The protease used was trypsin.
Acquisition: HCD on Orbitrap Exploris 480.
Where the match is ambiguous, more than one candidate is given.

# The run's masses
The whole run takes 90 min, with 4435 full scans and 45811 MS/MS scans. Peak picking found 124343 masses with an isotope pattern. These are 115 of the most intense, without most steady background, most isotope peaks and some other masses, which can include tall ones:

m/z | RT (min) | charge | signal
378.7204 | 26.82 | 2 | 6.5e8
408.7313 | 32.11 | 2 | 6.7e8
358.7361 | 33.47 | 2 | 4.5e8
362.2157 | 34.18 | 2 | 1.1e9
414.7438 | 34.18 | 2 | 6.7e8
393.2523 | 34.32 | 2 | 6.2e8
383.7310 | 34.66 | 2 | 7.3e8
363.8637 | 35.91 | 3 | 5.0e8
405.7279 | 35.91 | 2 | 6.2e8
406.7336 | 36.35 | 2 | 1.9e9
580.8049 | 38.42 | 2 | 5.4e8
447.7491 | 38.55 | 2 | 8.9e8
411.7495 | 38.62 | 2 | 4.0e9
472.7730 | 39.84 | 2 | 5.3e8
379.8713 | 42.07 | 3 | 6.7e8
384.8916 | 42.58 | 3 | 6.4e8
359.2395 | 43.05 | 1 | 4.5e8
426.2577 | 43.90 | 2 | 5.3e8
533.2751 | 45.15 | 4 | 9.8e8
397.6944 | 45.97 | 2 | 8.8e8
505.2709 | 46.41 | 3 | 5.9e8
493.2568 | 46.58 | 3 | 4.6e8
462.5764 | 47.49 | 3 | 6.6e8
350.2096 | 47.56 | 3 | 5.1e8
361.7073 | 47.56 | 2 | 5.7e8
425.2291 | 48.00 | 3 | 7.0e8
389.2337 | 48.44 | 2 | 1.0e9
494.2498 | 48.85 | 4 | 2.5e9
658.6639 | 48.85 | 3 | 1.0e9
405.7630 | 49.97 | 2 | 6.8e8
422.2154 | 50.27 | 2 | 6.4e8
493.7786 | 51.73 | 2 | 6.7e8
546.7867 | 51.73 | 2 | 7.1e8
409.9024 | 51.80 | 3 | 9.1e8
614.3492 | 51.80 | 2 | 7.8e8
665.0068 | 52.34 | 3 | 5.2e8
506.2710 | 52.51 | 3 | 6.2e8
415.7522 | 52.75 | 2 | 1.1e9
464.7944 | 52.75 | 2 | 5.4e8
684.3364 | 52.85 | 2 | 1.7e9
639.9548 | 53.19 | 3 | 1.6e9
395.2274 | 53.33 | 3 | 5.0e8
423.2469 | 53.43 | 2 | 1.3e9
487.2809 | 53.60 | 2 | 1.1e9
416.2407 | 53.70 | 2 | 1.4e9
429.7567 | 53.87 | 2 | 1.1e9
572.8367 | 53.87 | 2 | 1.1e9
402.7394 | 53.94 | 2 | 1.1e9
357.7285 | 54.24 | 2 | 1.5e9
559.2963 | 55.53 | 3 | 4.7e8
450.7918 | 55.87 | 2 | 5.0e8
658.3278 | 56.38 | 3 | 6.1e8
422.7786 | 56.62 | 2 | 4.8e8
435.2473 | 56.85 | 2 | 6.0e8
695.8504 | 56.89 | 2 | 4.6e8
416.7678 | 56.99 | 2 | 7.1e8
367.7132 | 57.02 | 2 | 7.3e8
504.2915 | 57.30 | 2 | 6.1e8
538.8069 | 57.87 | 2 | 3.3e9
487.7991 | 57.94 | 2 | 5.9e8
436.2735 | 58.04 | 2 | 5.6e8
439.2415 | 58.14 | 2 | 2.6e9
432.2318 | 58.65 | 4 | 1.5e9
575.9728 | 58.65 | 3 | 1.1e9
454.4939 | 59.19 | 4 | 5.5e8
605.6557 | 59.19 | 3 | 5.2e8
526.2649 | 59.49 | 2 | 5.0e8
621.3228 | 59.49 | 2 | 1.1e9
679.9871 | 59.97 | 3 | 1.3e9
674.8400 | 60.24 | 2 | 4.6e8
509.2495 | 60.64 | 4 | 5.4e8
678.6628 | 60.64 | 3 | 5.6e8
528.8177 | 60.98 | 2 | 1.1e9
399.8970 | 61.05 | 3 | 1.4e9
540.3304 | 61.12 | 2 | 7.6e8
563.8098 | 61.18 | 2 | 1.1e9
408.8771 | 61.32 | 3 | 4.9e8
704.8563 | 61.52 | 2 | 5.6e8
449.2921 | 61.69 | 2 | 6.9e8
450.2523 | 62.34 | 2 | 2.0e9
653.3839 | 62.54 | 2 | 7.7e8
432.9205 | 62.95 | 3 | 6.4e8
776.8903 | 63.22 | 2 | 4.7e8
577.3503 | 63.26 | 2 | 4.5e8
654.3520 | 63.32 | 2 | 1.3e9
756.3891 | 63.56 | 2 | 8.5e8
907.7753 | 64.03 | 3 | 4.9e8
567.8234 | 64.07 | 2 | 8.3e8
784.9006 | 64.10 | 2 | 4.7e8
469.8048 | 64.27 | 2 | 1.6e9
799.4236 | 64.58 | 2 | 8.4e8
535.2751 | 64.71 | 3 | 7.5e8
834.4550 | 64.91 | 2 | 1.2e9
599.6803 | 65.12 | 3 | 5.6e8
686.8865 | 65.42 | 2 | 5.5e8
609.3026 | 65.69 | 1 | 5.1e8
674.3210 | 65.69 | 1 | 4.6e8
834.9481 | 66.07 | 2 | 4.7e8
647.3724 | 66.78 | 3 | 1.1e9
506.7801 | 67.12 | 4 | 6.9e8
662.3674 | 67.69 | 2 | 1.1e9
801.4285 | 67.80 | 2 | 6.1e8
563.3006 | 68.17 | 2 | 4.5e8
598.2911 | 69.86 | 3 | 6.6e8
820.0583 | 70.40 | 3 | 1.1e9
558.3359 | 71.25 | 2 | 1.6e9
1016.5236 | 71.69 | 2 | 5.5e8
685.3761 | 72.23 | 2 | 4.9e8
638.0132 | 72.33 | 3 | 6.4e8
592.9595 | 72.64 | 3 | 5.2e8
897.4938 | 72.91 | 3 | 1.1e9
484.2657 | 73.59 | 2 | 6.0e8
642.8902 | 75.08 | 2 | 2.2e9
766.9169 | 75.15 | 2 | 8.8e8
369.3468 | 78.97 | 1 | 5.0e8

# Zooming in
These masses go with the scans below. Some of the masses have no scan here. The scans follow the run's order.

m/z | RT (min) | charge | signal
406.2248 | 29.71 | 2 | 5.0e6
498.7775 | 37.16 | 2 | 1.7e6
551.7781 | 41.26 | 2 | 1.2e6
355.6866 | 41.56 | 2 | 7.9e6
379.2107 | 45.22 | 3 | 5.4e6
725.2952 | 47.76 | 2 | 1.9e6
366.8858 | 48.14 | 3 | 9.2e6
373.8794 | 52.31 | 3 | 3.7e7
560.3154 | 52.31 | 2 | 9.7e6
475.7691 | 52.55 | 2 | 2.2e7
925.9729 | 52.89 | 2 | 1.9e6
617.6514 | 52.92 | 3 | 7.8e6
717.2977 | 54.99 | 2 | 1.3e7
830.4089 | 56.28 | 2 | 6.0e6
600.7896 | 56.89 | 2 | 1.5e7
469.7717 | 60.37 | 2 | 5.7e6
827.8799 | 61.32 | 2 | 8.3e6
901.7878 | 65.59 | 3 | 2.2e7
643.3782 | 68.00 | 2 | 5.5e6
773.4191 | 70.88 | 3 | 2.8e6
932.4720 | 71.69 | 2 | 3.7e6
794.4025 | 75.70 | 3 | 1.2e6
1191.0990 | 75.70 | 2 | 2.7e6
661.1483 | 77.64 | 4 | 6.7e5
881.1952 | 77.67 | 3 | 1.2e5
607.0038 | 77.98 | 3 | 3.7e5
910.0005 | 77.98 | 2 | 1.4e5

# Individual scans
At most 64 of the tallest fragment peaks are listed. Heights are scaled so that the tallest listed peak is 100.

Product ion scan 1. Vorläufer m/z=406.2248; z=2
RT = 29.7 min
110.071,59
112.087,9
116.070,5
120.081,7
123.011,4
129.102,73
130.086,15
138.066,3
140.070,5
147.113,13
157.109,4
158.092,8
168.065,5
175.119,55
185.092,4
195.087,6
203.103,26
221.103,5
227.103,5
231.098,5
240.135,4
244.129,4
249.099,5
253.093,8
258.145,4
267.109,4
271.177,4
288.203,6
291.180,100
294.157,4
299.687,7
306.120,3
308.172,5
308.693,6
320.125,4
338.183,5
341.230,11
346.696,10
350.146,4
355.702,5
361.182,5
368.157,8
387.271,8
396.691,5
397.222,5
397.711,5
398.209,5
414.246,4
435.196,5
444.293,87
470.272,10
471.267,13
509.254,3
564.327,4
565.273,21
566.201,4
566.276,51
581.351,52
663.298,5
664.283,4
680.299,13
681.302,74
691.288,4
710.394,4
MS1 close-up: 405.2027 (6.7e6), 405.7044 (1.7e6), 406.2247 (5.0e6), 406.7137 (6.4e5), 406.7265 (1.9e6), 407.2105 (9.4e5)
Fragment assignments: y(1) +R 175.119, y(2) +I 288.203, y(3) +V 387.271, y(4) +G 444.293, y(5) +H 581.351, y(5)(2+) 291.180, y(6) +E 710.394, y(6)(2+) 355.702, b(2) +TE 231.098, b(3) +H 368.157, y(1)-18 157.109, y(1)-17 158.092, y(2)-17 271.177, y(5)-17 564.327, y(6)-18(2+) 346.696, b(3)-18 350.146, a(2) 203.103, precursor-18(2+) 397.222, precursor-17(2+) 397.711, internal-HG 195.087, internal-EH-18 249.099, internal-EH 267.109, internal-HGV 294.157, immonium H 110.071, immonium R-17 112.087
Top hit: TEHGVIR
Est. probability: 99%

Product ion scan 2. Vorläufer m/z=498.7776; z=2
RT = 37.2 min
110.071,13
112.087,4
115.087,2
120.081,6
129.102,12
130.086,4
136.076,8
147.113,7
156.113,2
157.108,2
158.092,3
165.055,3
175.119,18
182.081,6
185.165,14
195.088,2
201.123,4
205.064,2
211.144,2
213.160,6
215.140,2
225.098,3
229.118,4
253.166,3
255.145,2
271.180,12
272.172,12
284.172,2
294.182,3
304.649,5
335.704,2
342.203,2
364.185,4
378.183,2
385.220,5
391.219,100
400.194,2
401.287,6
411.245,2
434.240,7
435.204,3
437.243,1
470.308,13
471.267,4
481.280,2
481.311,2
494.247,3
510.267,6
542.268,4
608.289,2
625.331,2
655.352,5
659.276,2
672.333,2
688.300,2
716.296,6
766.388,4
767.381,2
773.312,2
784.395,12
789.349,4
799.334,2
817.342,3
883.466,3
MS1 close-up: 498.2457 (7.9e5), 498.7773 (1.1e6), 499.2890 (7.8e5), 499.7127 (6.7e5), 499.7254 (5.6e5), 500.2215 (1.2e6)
Fragment assignments: y(1) +K 147.113, y(2) +H 284.172, y(5) +SNG 542.268, y(6) +L 655.352, y(7) +E 784.395, y(8) +V 883.466, b(2) +LV 213.160, b(3) +E 342.203, y(1)-18 129.102, y(1)-17 130.086, y(7)-18 766.388, a(2) 185.165, immonium H 110.071
Top hit: LVELSNGHK
Est. probability: 90%

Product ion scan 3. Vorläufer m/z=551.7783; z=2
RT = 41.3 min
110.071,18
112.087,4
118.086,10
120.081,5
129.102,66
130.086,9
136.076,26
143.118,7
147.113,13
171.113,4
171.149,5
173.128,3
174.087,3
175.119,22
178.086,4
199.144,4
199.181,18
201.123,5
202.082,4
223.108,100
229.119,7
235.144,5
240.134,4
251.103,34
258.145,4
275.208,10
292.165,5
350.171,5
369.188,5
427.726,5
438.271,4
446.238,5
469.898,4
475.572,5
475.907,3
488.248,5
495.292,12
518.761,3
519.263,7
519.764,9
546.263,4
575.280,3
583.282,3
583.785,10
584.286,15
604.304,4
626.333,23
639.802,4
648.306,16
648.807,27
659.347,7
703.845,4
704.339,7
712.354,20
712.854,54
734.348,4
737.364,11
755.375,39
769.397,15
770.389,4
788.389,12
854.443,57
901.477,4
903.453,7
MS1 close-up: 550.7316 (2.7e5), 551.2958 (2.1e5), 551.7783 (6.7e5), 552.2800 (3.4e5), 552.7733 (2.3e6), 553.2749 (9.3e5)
Fragment assignments: y(1) +R 175.119, y(4) +ENQ 546.263, y(5) +I 659.347, y(6) +E 788.389, y(7) +I 901.477, b(2) +NS 202.082, a(2) 174.087, immonium R-17 112.087
Top hit: NSIEIENQR
Est. probability: 90%

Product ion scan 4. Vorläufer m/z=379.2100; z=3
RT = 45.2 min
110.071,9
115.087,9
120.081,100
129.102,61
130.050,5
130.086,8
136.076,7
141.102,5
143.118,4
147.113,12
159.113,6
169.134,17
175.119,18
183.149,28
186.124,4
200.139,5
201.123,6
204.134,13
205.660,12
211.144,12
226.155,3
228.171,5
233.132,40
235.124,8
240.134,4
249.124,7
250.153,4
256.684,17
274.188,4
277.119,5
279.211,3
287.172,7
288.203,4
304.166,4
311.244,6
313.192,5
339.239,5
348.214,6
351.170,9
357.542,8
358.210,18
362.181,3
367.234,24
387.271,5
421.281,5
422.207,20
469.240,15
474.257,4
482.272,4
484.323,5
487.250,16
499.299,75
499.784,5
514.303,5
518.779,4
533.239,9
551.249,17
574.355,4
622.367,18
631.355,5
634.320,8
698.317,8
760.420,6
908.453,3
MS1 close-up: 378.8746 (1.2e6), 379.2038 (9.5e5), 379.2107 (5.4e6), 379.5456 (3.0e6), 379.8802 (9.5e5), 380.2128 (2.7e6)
Fragment assignments: y(1) +K 147.113, y(2) +G 204.134, y(3) +M[Oxidation] 351.170, y(4) +A 422.207, y(5) +E 551.249, y(6) +F 698.317, y(8) +PI 908.453, y(9)(2+) +K 518.779, b(2) +VK 228.171, y(1)-18 129.102, y(1)-17 130.086, y(2)-18 186.124, y(3)-64 287.172, y(4)-64 358.210, y(5)-64 487.250, y(5)-18 533.239, y(6)-64 634.320, b(2)-17 211.144, b(4)-17 421.281, internal-KPI 339.239, immonium F 120.081
Top hit: VKPIFEAM[Oxidation]GK
Est. probability: 99%

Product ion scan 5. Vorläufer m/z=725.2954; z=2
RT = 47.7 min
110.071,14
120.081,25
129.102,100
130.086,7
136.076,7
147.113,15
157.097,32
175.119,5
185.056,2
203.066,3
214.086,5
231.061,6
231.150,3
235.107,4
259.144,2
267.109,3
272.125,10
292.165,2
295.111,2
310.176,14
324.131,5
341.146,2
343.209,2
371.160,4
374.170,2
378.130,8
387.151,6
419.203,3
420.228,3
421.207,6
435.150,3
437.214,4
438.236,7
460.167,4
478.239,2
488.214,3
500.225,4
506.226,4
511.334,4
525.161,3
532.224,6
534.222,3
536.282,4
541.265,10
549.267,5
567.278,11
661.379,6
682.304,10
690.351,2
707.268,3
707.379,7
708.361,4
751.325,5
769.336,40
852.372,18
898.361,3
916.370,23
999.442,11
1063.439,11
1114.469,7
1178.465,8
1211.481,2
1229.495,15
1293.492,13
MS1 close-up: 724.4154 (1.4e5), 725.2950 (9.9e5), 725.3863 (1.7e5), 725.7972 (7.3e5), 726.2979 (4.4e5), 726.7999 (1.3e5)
Fragment assignments: y(1) +K 147.113, y(2) +Y 310.176, y(3) +Q 438.236, y(4) +E 567.278, y(5) +D 682.304, y(6) +S 769.336, y(7) +M[Oxidation] 916.370, y(8) +F 1063.439, y(8)(2+) 532.224, y(9) +D 1178.465, y(10) +D 1293.492, b(2) +GV 157.097, b(3) +D 272.125, b(4) +D 387.151, b(5) +F 534.222, y(1)-17 130.086, y(2)-18 292.165, y(3)-18 420.228, y(3)-17 421.207, y(4)-18 549.267, y(6)-18 751.325, y(7)-64 852.372, y(7)-18 898.361, y(8)-64 999.442, y(8)-64(2+) 500.225, y(9)-64 1114.469, y(10)-64 1229.495, a(2) 129.102, a(5) 506.226, internal-SD-18 185.056, internal-SD 203.066, internal-DD 231.061, internal-FM[Oxidation] 295.111, internal-DDF 378.130, internal-SDEQ 460.167, internal-DDFM[Oxidation] 525.161, immonium F 120.081, immonium Y 136.076
Top hit: GVDDFM[Oxidation]SDEQYK
Est. probability: 99%

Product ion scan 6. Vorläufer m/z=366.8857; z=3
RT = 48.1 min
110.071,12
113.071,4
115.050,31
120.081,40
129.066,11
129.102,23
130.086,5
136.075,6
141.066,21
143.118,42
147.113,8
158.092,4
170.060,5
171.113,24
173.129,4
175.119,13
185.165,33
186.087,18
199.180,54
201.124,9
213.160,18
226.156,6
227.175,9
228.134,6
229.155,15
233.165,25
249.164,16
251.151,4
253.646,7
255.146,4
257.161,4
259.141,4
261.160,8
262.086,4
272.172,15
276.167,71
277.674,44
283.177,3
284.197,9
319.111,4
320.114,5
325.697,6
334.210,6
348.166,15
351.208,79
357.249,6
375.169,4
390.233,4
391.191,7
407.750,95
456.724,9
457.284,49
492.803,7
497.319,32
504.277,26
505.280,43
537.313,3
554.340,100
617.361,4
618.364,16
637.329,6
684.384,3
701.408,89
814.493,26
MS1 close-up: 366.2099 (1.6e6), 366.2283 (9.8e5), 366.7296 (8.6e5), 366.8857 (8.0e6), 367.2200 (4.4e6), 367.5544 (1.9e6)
Fragment assignments: y(1) +R 175.119, y(2) +P 272.172, y(4) +PK 497.319, y(4)(2+) 249.164, y(5) +G 554.340, y(5)(2+) 277.674, y(6) +F 701.408, y(6)(2+) 351.208, y(7) +L 814.493, y(7)(2+) 407.750, y(8)(2+) +V 457.284, y(9)(2+) +A 492.803, b(2) +GG 115.050, b(3) +A 186.087, y(2)-17 255.146, y(5)-17 537.313, y(6)-17 684.384, a(3) 158.092, internal-GA 129.066, internal-AV-28 143.118, internal-AV 171.113, internal-VL-28 185.165, internal-VL 213.160, internal-PK 226.156, internal-GAV 228.134, internal-LF-28 233.165, internal-LF 261.160, internal-GPK 283.177, internal-AVL 284.197, immonium F 120.081
Top hit: GGAVLFGPKPR
Est. probability: 99%

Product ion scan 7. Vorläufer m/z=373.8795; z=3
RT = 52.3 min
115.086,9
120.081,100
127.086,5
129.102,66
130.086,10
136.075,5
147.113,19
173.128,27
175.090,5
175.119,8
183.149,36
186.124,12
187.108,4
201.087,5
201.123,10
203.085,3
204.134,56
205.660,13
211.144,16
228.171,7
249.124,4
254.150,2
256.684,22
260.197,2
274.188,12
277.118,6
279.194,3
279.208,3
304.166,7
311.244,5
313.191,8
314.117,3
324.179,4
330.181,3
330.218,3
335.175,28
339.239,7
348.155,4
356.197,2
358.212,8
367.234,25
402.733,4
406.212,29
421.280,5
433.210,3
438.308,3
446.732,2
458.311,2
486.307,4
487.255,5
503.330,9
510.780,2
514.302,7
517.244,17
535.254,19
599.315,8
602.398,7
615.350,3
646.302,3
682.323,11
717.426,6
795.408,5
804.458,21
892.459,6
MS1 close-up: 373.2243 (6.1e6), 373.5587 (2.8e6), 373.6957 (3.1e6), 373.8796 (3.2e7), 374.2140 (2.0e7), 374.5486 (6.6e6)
Compared with scan 4, this peptide measures about 15.99 Da lighter. Recurring here: that scan's b(2), y(1) and y(2). Shifted by that mass: scan 4's y(3) to 335.175, y(4) to 406.212, y(5) to 535.254, y(6) to 682.323, y(8) to 892.459.
Fragment assignments: y(1) +K 147.113, y(2) +G 204.134, y(3) +M 335.175, y(4) +A 406.212, y(5) +E 535.254, y(6) +F 682.323, y(7) +I 795.408, y(8) +P 892.459, y(8)(2+) 446.732, y(9)(2+) +K 510.780, b(2) +VK 228.171, b(4) +PI 438.308, y(1)-18 129.102, y(1)-17 130.086, y(2)-18 186.124, y(2)-17 187.108, y(5)-18 517.244, b(2)-17 211.144, b(4)-17 421.280, internal-AM-28 175.090, internal-EA 201.087, internal-AM 203.085, internal-FE-28 249.124, internal-FE 277.118, internal-KPI 339.239, internal-FEA 348.155, internal-PIF 358.212, internal-KPIF 486.307, internal-PIFE 487.255, immonium F 120.081
Top hit: VKPIFEAMGK
Est. probability: 99%
Apparently also in the isolation window: ISLSDVSIKR (3+), giving y(1) 175.119, b(2) 201.123, y(4) 503.330, y(5) 602.398, y(6) 717.426, y(7) 804.458

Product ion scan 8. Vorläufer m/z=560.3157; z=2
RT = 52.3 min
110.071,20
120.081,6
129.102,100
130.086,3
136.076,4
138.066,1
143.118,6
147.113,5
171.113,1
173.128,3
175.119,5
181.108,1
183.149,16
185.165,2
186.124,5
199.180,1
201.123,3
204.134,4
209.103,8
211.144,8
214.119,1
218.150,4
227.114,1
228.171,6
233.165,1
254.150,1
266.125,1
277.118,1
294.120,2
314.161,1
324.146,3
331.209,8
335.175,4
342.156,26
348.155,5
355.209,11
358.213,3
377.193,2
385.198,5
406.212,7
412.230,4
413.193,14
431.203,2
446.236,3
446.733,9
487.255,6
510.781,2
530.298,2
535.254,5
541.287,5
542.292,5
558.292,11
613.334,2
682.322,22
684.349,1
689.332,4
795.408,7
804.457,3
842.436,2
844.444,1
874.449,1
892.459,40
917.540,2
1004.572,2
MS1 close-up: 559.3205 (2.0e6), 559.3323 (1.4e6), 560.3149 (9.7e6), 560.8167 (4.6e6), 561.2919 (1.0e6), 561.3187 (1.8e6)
Same neutral mass as scan 7, at another charge and at about the same time. Shared peaks include scan 7's y(3), y(4), y(5), y(6), y(7), y(8), y(8)(2+) and y(9)(2+).
Fragment assignments: y(1) +K 147.113, y(2) +G 204.134, y(3) +M 335.175, y(4) +A 406.212, y(5) +E 535.254, y(6) +F 682.322, y(7) +I 795.408, y(8) +P 892.459, y(8)(2+) 446.733, y(9)(2+) +K 510.781, b(2) +VK 228.171, y(1)-18 129.102, y(1)-17 130.086, y(2)-18 186.124, y(8)-18 874.449, b(2)-17 211.144, internal-FEA 348.155, internal-PIF 358.213, internal-PIFE 487.255, internal-PIFEA 558.292, internal-PIFEAM 689.332, immonium F 120.081
Top hit: VKPIFEAMGK
Est. probability: 99%

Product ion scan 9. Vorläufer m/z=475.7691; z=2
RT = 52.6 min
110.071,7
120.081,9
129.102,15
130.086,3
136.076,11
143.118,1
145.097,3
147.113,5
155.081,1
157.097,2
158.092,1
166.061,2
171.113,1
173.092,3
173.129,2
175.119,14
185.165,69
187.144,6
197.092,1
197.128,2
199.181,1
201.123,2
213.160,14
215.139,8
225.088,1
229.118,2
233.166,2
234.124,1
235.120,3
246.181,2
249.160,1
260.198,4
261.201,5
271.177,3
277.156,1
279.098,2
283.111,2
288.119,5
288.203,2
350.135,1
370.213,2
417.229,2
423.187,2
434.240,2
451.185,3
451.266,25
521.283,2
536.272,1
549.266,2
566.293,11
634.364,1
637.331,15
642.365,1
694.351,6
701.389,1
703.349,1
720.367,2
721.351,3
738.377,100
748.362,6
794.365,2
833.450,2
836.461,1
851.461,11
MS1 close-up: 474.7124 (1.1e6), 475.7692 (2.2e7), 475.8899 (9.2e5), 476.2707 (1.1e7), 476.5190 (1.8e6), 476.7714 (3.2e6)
Fragment assignments: y(1) +R 175.119, y(2) +L 288.203, y(3) +Y 451.266, y(4) +D 566.293, y(5) +A 637.331, y(6) +T 738.377, y(7) +I 851.461, b(2) +VI 213.160, y(1)-17 158.092, y(2)-17 271.177, y(3)-17 434.240, y(4)-17 549.266, y(6)-18 720.367, y(6)-17 721.351, y(7)-18 833.450, y(7)-18(2+) 417.229, a(2) 185.165, internal-TA-28 145.097, internal-TA-18 155.081, internal-TA 173.092, internal-IT-28 187.144, internal-IT-18 197.128, internal-IT 215.139, internal-YL-28 249.160, internal-YL 277.156, internal-DY 279.098, internal-TAD 288.119, internal-ADY 350.135, internal-TADY 451.185, immonium Y 136.076
Top hit: VITADYLR
Est. probability: 99%

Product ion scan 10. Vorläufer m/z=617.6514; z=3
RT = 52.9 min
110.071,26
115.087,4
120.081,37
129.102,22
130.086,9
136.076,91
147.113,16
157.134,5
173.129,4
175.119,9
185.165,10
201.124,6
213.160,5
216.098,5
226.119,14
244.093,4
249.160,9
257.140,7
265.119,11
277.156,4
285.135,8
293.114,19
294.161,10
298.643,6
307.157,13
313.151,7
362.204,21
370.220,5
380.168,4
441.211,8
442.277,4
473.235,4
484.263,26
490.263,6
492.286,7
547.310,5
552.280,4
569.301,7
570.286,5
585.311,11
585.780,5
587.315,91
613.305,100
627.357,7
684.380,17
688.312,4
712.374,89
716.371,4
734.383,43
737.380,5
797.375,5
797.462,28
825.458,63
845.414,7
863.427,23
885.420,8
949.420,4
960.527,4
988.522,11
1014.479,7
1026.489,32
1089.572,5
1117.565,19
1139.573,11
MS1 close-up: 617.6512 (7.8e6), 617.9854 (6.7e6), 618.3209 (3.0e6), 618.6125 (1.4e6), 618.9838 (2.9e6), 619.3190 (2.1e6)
Fragment assignments: y(1) +K 147.113, y(3) +SQ 362.204, y(4) +Q 490.263, y(5) +P 587.315, y(5)(2+) 294.161, y(6) +F 734.383, y(7) +E 863.427, y(8) +Y 1026.489, y(9) +I 1139.573, y(9)(2+) 570.286, b(3) +RVN 370.220, b(4) +N 484.263, b(5) +E 613.305, b(5)(2+) 307.157, b(6) +V 712.374, b(7) +I 825.458, b(8) +Y 988.522, b(9) +E 1117.565, y(1)-18 129.102, y(1)-17 130.086, y(4)-17 473.235, y(5)-18 569.301, y(6)-18 716.371, y(7)-18 845.414, b(2)-17(2+) 120.081, b(5)-17(2+) 298.643, a(5) 585.311, a(6) 684.380, a(7) 797.462, a(8) 960.527, a(9) 1089.572, internal-VI-28 185.165, internal-VI 213.160, internal-QS 216.098, internal-PQ 226.119, internal-NE 244.093, internal-IY-28 249.160, internal-YE-28 265.119, internal-IY 277.156, internal-YE 293.114, internal-PQS 313.151, internal-PQSQ 441.211, immonium Y 136.076
Top hit: RVNNEVIYEFPQSQK
Est. probability: 99%

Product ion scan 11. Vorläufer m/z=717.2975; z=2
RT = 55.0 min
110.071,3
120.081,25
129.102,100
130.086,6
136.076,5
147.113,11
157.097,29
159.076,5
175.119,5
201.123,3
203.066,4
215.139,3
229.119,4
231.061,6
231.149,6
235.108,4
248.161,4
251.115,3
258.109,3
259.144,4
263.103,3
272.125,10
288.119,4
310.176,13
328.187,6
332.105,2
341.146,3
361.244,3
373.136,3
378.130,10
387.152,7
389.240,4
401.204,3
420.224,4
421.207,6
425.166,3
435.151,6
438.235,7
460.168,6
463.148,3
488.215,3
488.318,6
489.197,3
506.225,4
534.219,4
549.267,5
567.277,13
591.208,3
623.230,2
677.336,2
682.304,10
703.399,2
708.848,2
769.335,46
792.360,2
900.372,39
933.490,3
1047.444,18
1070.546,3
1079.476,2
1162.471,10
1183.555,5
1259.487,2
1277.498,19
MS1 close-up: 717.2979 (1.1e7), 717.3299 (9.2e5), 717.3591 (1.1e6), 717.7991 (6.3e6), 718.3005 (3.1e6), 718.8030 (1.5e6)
Relative to scan 5, this peptide measures about 16.00 Da lighter. Recurring here: scan 5's b(4), b(5), y(1), y(2), y(3), y(4), y(5) and y(6). Moved by the same mass: that scan's y(7) to 900.372, y(8) to 1047.444, y(9) to 1162.471, y(10) to 1277.498.
Fragment assignments: y(1) +K 147.113, y(2) +Y 310.176, y(3) +Q 438.235, y(4) +E 567.277, y(5) +D 682.304, y(6) +S 769.335, y(7) +M 900.372, y(8) +F 1047.444, y(9) +D 1162.471, y(10) +D 1277.498, b(2) +GV 157.097, b(3) +D 272.125, b(4) +D 387.152, b(5) +F 534.219, y(1)-17 130.086, y(3)-18 420.224, y(3)-17 421.207, y(4)-18 549.267, y(10)-18 1259.487, a(2) 129.102, a(5) 506.225, internal-SD 203.066, internal-DD 231.061, internal-DF-28 235.108, internal-EQ 258.109, internal-DF 263.103, internal-DEQ 373.136, internal-DDF 378.130, internal-SDEQ 460.168, internal-MSDE 463.148, immonium F 120.081, immonium Y 136.076
Top hit: GVDDFMSDEQYK
Est. probability: 99%
Apparently also in the isolation window: TGEVVREELGM[Oxidation]TEDQVLTK (3+), giving b(2) 159.076, y(2) 248.161, b(3) 288.119, y(3) 361.244, y(6) 703.399, y(8) 933.490, b(10) 1070.546

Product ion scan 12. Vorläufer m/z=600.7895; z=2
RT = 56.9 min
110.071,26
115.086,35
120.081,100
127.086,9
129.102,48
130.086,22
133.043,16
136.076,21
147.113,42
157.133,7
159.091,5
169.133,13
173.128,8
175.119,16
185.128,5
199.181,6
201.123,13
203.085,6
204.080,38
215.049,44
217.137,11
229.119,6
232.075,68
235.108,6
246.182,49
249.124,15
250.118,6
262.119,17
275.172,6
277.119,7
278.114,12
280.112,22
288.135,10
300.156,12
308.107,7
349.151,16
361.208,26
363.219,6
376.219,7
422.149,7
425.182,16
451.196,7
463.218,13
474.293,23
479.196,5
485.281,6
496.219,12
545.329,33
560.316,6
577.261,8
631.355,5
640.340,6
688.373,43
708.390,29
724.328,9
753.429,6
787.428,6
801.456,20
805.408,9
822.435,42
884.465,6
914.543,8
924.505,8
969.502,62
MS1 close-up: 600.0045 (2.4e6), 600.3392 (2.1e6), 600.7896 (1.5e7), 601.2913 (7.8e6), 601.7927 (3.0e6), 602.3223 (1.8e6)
Fragment assignments: y(1) +K 147.113, y(2) +V 246.182, y(3) +D 361.208, y(4) +L 474.293, y(5) +A 545.329, y(6) +Y 708.390, y(7) +N 822.435, y(8) +F 969.502, b(2) +AC[Carbamidomethyl] 232.075, y(1)-18 129.102, y(1)-17 130.086, y(7)-17 805.408, a(2) 204.080, internal-AL-28 157.133, internal-AL 185.128, internal-LD-28 201.123, internal-LD 229.119, internal-YA 235.108, internal-NY-28 250.118, internal-FN 262.119, internal-NY 278.114, internal-C[Carbamidomethyl]F-28 280.112, internal-ALD 300.156, internal-C[Carbamidomethyl]F 308.107, internal-NYA 349.151, internal-C[Carbamidomethyl]FN 422.149, internal-FNY 425.182, internal-YALD 463.218, internal-FNYA 496.219, immonium F 120.081, immonium C(cam) 133.043, immonium Y 136.076
Top hit: AC[Carbamidomethyl]FNYALDVK
Est. probability: 99%

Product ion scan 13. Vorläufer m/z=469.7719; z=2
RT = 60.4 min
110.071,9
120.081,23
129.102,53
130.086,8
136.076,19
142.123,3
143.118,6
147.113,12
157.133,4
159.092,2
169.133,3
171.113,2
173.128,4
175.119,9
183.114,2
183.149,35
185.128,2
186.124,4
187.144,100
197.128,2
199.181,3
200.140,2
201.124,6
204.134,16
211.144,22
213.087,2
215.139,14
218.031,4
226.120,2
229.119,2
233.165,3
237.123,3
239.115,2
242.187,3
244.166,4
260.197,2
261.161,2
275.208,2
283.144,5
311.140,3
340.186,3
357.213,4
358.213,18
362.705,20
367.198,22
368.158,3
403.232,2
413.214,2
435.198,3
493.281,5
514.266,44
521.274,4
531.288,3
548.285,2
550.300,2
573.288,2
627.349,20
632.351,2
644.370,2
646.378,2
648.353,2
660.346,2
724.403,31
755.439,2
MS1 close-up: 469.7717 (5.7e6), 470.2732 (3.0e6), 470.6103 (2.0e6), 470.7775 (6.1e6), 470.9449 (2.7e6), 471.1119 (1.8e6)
Fragment assignments: y(1) +K 147.113, y(2) +G 204.134, y(3) +Y 367.198, y(4) +F 514.266, y(5) +I 627.349, y(6) +P 724.403, y(6)(2+) 362.705, b(2) +TL 215.139, y(1)-18 129.102, y(1)-17 130.086, y(2)-18 186.124, b(2)-18 197.128, a(2) 187.144, internal-LP-28 183.149, internal-LP 211.144, internal-IF-28 233.165, internal-IF 261.161, internal-FY-28 283.144, internal-FY 311.140, internal-PIF 358.213, internal-FYG 368.158, internal-PIFY 521.274, immonium F 120.081, immonium Y 136.076
Top hit: TLPIFYGK
Est. probability: 95%

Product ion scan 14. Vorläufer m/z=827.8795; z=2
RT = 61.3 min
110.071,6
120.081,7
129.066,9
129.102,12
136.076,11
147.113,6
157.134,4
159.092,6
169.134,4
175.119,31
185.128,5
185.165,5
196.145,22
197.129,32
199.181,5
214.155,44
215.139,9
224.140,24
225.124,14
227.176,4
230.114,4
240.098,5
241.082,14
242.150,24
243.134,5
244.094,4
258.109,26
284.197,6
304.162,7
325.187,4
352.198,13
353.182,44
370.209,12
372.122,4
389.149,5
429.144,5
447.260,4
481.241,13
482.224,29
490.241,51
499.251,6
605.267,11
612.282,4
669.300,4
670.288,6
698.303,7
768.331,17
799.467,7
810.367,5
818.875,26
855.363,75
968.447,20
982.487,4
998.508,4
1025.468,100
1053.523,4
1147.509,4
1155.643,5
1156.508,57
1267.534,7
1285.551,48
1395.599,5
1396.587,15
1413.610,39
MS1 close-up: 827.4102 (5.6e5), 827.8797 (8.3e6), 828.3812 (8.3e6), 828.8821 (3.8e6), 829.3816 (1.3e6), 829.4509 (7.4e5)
Fragment assignments: y(1) +R 175.119, y(2) +E 304.162, y(3) +W 490.241, y(4) +D 605.267, y(5) +Y 768.331, y(6) +S 855.363, y(7) +I 968.447, y(8) +G 1025.468, y(9) +M 1156.508, y(10) +E 1285.551, y(11) +Q 1413.610, b(2) +QL 242.150, b(3) +Q 370.209, b(4) +E 499.251, y(10)-18 1267.534, y(11)-18 1395.599, y(11)-17 1396.587, y(11)-18(2+) 698.303, b(2)-18 224.140, b(2)-17 225.124, b(3)-18 352.198, b(3)-17 353.182, b(4)-18 481.241, b(4)-17 482.224, b(5)-18 612.282, b(6)-18 669.300, b(6)-17 670.288, b(10)-18 1147.509, a(2) 214.155, precursor-18(2+) 818.875, internal-QE-28 230.114, internal-QE-18 240.098, internal-QE 258.109, internal-QEM 389.149, immonium Y 136.076, immonium W 159.092
Top hit: QLQEMGISYDWER
Est. probability: 99%

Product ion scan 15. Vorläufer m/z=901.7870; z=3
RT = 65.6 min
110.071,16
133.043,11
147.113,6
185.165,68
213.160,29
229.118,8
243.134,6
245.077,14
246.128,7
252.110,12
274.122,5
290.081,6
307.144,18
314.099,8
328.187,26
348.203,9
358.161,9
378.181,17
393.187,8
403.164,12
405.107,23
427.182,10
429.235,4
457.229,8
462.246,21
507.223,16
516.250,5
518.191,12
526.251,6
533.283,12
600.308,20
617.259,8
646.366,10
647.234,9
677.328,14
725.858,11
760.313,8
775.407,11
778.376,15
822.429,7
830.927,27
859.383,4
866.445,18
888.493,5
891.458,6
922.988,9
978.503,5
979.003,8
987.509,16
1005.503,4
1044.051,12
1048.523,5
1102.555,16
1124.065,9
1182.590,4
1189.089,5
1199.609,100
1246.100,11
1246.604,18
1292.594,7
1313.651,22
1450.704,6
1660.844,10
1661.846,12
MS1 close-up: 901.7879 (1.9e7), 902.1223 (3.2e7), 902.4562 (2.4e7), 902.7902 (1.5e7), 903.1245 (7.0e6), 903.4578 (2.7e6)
Fragment assignments: y(1) +K 147.113, y(2) +C[Carbamidomethyl] 307.144, y(3) +A 378.181, y(4) +E 507.223, y(6) +GI 677.328, y(7) +T 778.376, y(8) +I 891.458, y(9) +N 1005.503, y(10) +P 1102.555, y(11) +P 1199.609, y(11)(2+) 600.308, y(12) +N 1313.651, y(13) +H 1450.704, y(13)(2+) 725.858, y(15) +PL 1660.844, y(15)(2+) 830.927, y(16)(2+) +A 866.445, y(17)(2+) +L 922.988, y(18)(2+) +E 987.509, y(19)(2+) +I 1044.051, y(20)(2+) +C[Carbamidomethyl] 1124.065, y(22)(2+) +DE 1246.100, b(2) +VL 213.160, b(3) +D 328.187, b(4) +E 457.229, b(5) +C[Carbamidomethyl] 617.259, b(7) +IE 859.383, y(11)-17 1182.590, y(18)-18(2+) 978.503, y(18)-17(2+) 979.003, a(2) 185.165, a(4) 429.235, internal-LD 229.118, internal-IE 243.134, internal-DE 245.077, internal-C[Carbamidomethyl]I-28 246.128, internal-HN 252.110, internal-C[Carbamidomethyl]I 274.122, internal-EC[Carbamidomethyl] 290.081, internal-PLH 348.203, internal-LDE 358.161, internal-EC[Carbamidomethyl]I 403.164, internal-DEC[Carbamidomethyl] 405.107, internal-PLHN 462.246, internal-C[Carbamidomethyl]IEL 516.250, internal-LDEC[Carbamidomethyl] 518.191, immonium H 110.071, immonium C(cam) 133.043, y(22)(2+) M+1 1246.604, y(15) M+1 1661.846
Top hit: VLDEC[Carbamidomethyl]IELAPLHNPPNITGIEAC[Carbamidomethyl]K
Est. probability: 99%

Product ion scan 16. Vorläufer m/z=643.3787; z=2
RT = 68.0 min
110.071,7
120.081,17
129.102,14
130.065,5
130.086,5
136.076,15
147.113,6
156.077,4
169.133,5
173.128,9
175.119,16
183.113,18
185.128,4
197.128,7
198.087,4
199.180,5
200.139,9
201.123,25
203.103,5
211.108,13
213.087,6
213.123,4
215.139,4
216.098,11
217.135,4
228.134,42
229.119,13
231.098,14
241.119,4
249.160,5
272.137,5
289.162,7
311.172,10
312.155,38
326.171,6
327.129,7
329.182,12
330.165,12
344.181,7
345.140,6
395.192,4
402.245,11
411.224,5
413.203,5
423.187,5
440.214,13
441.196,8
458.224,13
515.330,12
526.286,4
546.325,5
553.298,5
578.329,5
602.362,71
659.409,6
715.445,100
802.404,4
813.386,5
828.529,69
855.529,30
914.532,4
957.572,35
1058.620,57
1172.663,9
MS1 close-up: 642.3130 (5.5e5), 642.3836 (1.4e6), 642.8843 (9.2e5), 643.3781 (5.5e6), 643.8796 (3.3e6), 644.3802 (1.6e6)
Fragment assignments: y(1) +R 175.119, y(2) +N 289.162, y(3) +L 402.245, y(4) +L 515.330, y(5) +S 602.362, y(6) +I 715.445, y(7) +I 828.529, y(8) +E 957.572, y(9) +T 1058.620, y(10) +N 1172.663, b(2) +LN 228.134, b(3) +T 329.182, b(4) +E 458.224, y(2)-17 272.137, b(2)-17 211.108, b(3)-18 311.172, b(3)-17 312.155, b(4)-18 440.214, b(4)-17 441.196, b(5)-18 553.298, a(2) 200.139, internal-IS-28 173.128, internal-IS-18 183.113, internal-NT-18 198.087, internal-IS 201.123, internal-TE-28 203.103, internal-TE-18 213.087, internal-NT 216.098, internal-TE 231.098, internal-TEI-18 326.171, internal-NTE-18 327.129, internal-TEI 344.181, internal-NTE 345.140
Top hit: LNTEIISLLNR
Est. probability: 99%
Apparently also in the isolation window: DLTVPVLAGSALK (2+), giving y(1) 147.113, b(2) 229.119, b(3) 330.165, b(5) 526.286, y(6) 546.325, y(7) 659.409, y(9) 855.529

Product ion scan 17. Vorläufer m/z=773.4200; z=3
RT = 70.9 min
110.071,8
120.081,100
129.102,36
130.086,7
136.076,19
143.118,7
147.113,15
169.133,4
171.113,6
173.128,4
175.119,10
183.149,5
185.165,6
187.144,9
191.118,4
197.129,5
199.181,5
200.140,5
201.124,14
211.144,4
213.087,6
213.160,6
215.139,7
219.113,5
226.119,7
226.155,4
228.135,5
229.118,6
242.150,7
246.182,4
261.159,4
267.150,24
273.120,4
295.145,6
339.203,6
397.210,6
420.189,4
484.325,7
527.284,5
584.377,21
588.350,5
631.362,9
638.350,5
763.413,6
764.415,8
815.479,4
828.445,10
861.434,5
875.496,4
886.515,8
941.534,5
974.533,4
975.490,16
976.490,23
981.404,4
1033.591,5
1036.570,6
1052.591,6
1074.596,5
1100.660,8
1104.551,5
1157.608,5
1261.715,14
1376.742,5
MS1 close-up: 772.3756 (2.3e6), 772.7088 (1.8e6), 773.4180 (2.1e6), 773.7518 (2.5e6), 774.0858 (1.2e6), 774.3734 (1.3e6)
Fragment assignments: y(1) +K 147.113, y(2) +V 246.182, y(5) +PQI 584.377, y(7) +ED 828.445, y(8) +I 941.534, y(10) +DT 1157.608, b(5) 588.350, b(7) +LN 815.479, b(8) +A 886.515, b(9) +F 1033.591, y(1)-18 129.102, y(1)-17 130.086, internal-PQI 339.203, immonium F 120.081
Top hit: KFAQILNAFQDTIEDPQIVK
Est. probability: 99%

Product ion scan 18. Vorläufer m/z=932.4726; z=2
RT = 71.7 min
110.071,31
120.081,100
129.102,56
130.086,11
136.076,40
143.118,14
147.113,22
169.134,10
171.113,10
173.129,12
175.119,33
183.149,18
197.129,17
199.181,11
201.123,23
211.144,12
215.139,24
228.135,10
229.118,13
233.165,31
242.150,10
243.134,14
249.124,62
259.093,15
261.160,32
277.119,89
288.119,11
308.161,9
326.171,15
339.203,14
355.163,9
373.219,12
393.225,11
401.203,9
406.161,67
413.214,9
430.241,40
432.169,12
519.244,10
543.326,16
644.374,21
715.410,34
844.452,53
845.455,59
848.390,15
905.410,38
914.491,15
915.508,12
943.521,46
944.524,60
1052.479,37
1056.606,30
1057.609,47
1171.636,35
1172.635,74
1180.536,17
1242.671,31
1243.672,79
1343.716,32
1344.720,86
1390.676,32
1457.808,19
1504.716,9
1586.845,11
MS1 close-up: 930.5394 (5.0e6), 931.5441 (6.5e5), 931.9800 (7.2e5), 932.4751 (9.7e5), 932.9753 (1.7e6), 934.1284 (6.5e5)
Fragment assignments: y(1) +R 175.119, y(3) +FA 393.225, y(7) 848.390, y(8) +G 905.410, y(9) +F 1052.479, y(10) +Q 1180.536, y(12) +PL 1390.676, y(13) +N 1504.716, b(2) +IF 261.160, a(2) 233.165, immonium F 120.081
Top hit: IFVNPLQFGPNEDFAR
Est. probability: 99%

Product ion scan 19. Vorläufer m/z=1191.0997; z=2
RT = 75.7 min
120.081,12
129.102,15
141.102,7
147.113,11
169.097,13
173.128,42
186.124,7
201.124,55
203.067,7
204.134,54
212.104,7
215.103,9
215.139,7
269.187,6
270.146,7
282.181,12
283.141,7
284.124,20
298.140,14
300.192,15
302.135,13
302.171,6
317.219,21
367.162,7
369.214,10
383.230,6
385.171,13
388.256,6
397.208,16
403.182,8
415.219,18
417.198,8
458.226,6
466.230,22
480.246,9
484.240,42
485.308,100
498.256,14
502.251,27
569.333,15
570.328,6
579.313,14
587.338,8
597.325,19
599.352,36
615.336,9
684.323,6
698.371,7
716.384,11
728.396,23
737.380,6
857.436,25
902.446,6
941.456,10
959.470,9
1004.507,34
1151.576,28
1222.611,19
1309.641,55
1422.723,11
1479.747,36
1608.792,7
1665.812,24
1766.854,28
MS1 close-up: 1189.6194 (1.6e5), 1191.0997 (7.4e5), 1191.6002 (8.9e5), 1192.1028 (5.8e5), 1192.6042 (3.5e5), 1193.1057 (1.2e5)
Fragment assignments: y(1) +K 147.113, y(2) +G 204.134, y(3) +I 317.219, y(4) +A 388.256, y(5) +P 485.308, y(6) +N 599.352, y(7) +E 728.396, y(8) +E 857.436, y(9) +F 1004.507, y(10) +F 1151.576, y(11) +A 1222.611, y(12) +S 1309.641, y(13) +L 1422.723, y(14) +G 1479.747, y(15) +E 1608.792, y(16) +G 1665.812, y(17) +T 1766.854, b(2) +SI 201.124, b(3) +V 300.192, b(4) +D 415.219, b(5) +S 502.251, b(6) +I 615.336, b(7) +T 716.384, b(9) +GE 902.446, b(10) +G 959.470, y(1)-18 129.102, y(2)-18 186.124, b(3)-18 282.181, b(4)-18 397.208, b(5)-18 484.240, b(6)-18 597.325, b(7)-18 698.371, b(10)-18 941.456, a(2) 173.128, a(6) 587.338, internal-PA-28 141.102, internal-PA 169.097, internal-DS 203.067, internal-NP 212.104, internal-VD 215.103, internal-IT 215.139, internal-NPA 283.141, internal-VDS-18 284.124, internal-VDS 302.135, internal-SIT 302.171, internal-DSIT 417.198, immonium F 120.081
Top hit: SIVDSITGEGLSAFFEENPAIGK
Est. probability: 99%

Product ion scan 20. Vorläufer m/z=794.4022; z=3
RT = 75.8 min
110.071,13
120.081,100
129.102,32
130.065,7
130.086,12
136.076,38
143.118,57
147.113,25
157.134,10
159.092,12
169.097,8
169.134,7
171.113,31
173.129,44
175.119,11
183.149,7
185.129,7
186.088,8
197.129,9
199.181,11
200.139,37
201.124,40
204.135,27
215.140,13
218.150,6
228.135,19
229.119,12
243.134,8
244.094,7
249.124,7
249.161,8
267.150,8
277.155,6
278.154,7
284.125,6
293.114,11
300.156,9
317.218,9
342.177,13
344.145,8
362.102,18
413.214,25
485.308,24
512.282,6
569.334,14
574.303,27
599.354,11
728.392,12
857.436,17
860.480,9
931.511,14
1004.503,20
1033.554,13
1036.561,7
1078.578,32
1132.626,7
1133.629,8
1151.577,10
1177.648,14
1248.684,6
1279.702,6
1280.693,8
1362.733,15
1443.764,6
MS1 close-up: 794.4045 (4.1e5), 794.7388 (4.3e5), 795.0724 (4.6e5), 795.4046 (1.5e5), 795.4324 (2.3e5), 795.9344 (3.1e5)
The same neutral mass as scan 19, at another charge and at about the same time. Recurring here: scan 19's y(2), y(3), y(5), y(6), y(7), y(8), y(9) and y(10).
Fragment assignments: y(1) +K 147.113, y(2) +G 204.135, y(3) +I 317.218, y(5) +PA 485.308, y(6) +N 599.354, y(7) +E 728.392, y(8) +E 857.436, y(9) +F 1004.503, y(10) +F 1151.577, b(2) +SI 201.124, y(1)-18 129.102, y(1)-17 130.086, a(2) 173.129, internal-GEG 244.094, internal-EGL 300.156, immonium F 120.081
Top hit: SIVDSITGEGLSAFFEENPAIGK
Est. probability: 90%

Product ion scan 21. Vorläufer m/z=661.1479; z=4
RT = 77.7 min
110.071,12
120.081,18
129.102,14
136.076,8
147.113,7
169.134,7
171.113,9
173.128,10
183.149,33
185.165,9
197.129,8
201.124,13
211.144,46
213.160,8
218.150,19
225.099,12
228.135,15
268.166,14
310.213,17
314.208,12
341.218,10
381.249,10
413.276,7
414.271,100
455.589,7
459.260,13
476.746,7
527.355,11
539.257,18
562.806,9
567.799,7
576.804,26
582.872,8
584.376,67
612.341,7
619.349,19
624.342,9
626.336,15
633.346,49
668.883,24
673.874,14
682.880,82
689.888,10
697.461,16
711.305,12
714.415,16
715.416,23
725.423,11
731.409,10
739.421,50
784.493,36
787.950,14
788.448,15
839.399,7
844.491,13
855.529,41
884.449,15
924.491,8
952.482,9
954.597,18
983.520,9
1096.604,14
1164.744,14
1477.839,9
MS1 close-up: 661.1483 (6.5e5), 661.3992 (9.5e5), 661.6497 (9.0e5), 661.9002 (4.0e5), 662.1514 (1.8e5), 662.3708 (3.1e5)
Fragment assignments: y(1) +K 147.113, y(2) +A 218.150, y(4) +PV 414.271, y(5) +I 527.355, y(6) +G 584.376, y(7) +L 697.461, y(8) +S 784.493, y(9) +A 855.529, y(10) +V 954.597, y(12) +PL 1164.744, y(12)(2+) 582.872, b(2) +HS 225.099, b(6) 539.257, b(8) +GD 711.305, b(9) +K 839.399, b(10) +I 952.482, b(10)(2+) 476.746, b(12)(2+) +SL 576.804, b(13)(2+) +I 633.346, b(14)(2+) +V 682.880, b(14)(3+) 455.589, b(15) +I 1477.839, b(15)(2+) 739.421, b(16)(2+) +P 787.950, b(17)(2+) +L 844.491, y(1)-18 129.102, y(2)-17 201.124, b(12)-18(2+) 567.799, b(13)-18(2+) 624.342, b(14)-18(2+) 673.874, a(10) 924.491, internal-PV-28 169.134, internal-VA 171.113, internal-IP-28 183.149, internal-IV-28 185.165, internal-PV 197.129, internal-IP 211.144, internal-IV 213.160, internal-GIP 268.166, internal-VIP 310.213, internal-ISL 314.208, internal-PLVA 381.249, internal-SLIV 413.276, immonium H 110.071, b(16)(2+) M+1 788.448
Top hit: HSTGGVGDKISLIVIPLVASLGIPVAK
Est. probability: 99%

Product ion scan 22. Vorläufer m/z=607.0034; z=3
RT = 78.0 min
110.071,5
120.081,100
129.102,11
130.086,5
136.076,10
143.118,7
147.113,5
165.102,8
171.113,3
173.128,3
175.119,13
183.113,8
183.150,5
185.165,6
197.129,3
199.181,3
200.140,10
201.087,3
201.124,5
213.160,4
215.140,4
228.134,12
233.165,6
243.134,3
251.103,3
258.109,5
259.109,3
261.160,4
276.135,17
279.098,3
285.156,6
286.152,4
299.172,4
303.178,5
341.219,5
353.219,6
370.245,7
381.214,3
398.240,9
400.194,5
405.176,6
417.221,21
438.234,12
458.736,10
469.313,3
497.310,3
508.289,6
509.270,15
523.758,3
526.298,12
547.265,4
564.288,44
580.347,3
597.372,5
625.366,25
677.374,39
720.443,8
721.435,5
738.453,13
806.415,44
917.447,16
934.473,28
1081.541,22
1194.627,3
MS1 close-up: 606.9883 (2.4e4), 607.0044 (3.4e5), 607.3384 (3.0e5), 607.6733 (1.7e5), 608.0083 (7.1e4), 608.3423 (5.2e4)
Fragment assignments: y(1) +R 175.119, y(2) +Q 303.178, y(3) +N 417.221, y(4) +F 564.288, y(5) +L 677.374, y(6) +E 806.415, y(7) +Q 934.473, y(8) +F 1081.541, y(9) +I 1194.627, b(2) +QV 228.134, b(3) +G 285.156, b(4) +I 398.240, b(6) +GA 526.298, b(7) +V 625.366, b(8) +I 738.453, y(2)-17 286.152, y(3)-17 400.194, y(4)-17 547.265, y(7)-17 917.447, y(7)-18(2+) 458.736, b(4)-17 381.214, b(5)-17 438.234, b(6)-18 508.289, b(6)-17 509.270, b(8)-18 720.443, a(2) 200.140, a(4) 370.245, a(7) 597.372, internal-GI-28 143.118, internal-GI 171.113, internal-VI-28 185.165, internal-VI 213.160, internal-EL-28 215.140, internal-IF-28 233.165, internal-EL 243.134, internal-QE 258.109, internal-IF 261.160, internal-FQ 276.135, internal-GIGA 299.172, internal-IGAV 341.219, internal-FQE 405.176, immonium F 120.081
Top hit: QVGIGAVIFQELFNQR
Est. probability: 99%

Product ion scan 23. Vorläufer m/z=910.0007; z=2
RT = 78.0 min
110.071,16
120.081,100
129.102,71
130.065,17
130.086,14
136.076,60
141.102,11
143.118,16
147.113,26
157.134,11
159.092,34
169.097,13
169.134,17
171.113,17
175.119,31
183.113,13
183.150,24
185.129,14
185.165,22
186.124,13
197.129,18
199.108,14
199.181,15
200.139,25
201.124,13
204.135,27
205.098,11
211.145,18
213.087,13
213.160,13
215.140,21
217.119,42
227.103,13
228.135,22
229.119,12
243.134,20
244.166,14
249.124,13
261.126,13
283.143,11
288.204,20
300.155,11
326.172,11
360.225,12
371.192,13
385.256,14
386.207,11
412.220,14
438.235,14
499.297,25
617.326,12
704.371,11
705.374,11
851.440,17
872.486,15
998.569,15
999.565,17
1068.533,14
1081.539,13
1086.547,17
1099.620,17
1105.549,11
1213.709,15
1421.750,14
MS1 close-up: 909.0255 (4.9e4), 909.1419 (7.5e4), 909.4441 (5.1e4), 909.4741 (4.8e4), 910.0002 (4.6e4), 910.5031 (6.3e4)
The same neutral mass as scan 22, in a different charge state and at about the same time. Shared peaks include that scan's b(2), y(1) and y(8).
Fragment assignments: y(1) +R 175.119, y(8) 1081.539, y(12) 1421.750, b(2) +QV 228.135, b(5)-17 438.235, a(2) 200.139, immonium F 120.081
Top hit: QVGIGAVIFQELFNQR
Est. probability: 90%

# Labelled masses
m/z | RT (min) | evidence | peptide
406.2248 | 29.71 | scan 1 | TEHGVIR
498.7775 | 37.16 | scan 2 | LVELSNGHK
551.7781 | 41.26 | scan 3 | NSIEIENQR
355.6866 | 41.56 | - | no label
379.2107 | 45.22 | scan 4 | VKPIFEAM[Oxidation]GK
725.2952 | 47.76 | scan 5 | GVDDFM[Oxidation]SDEQYK
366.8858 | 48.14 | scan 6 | GGAVLFGPKPR
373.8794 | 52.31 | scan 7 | VKPIFEAMGK
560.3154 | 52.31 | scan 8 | VKPIFEAMGK
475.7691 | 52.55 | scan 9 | VITADYLR
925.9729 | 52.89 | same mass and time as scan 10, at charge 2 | RVNNEVIYEFPQSQK
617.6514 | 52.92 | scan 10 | RVNNEVIYEFPQSQK
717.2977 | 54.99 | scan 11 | GVDDFMSDEQYK
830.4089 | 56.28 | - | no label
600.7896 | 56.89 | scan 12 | AC[Carbamidomethyl]FNYALDVK
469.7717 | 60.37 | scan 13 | TLPIFYGK
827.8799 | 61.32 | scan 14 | QLQEMGISYDWER
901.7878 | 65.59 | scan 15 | VLDEC[Carbamidomethyl]IELAPLHNPPNITGIEAC[Carbamidomethyl]K
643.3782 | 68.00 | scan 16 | LNTEIISLLNR
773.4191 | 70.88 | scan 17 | KFAQILNAFQDTIEDPQIVK
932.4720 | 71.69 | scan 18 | IFVNPLQFGPNEDFAR
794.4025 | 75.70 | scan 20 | SIVDSITGEGLSAFFEENPAIGK
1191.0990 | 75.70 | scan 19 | SIVDSITGEGLSAFFEENPAIGK
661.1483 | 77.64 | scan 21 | HSTGGVGDKISLIVIPLVASLGIPVAK
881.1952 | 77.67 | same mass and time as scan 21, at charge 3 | HSTGGVGDKISLIVIPLVASLGIPVAK
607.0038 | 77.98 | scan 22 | QVGIGAVIFQELFNQR
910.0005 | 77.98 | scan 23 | QVGIGAVIFQELFNQR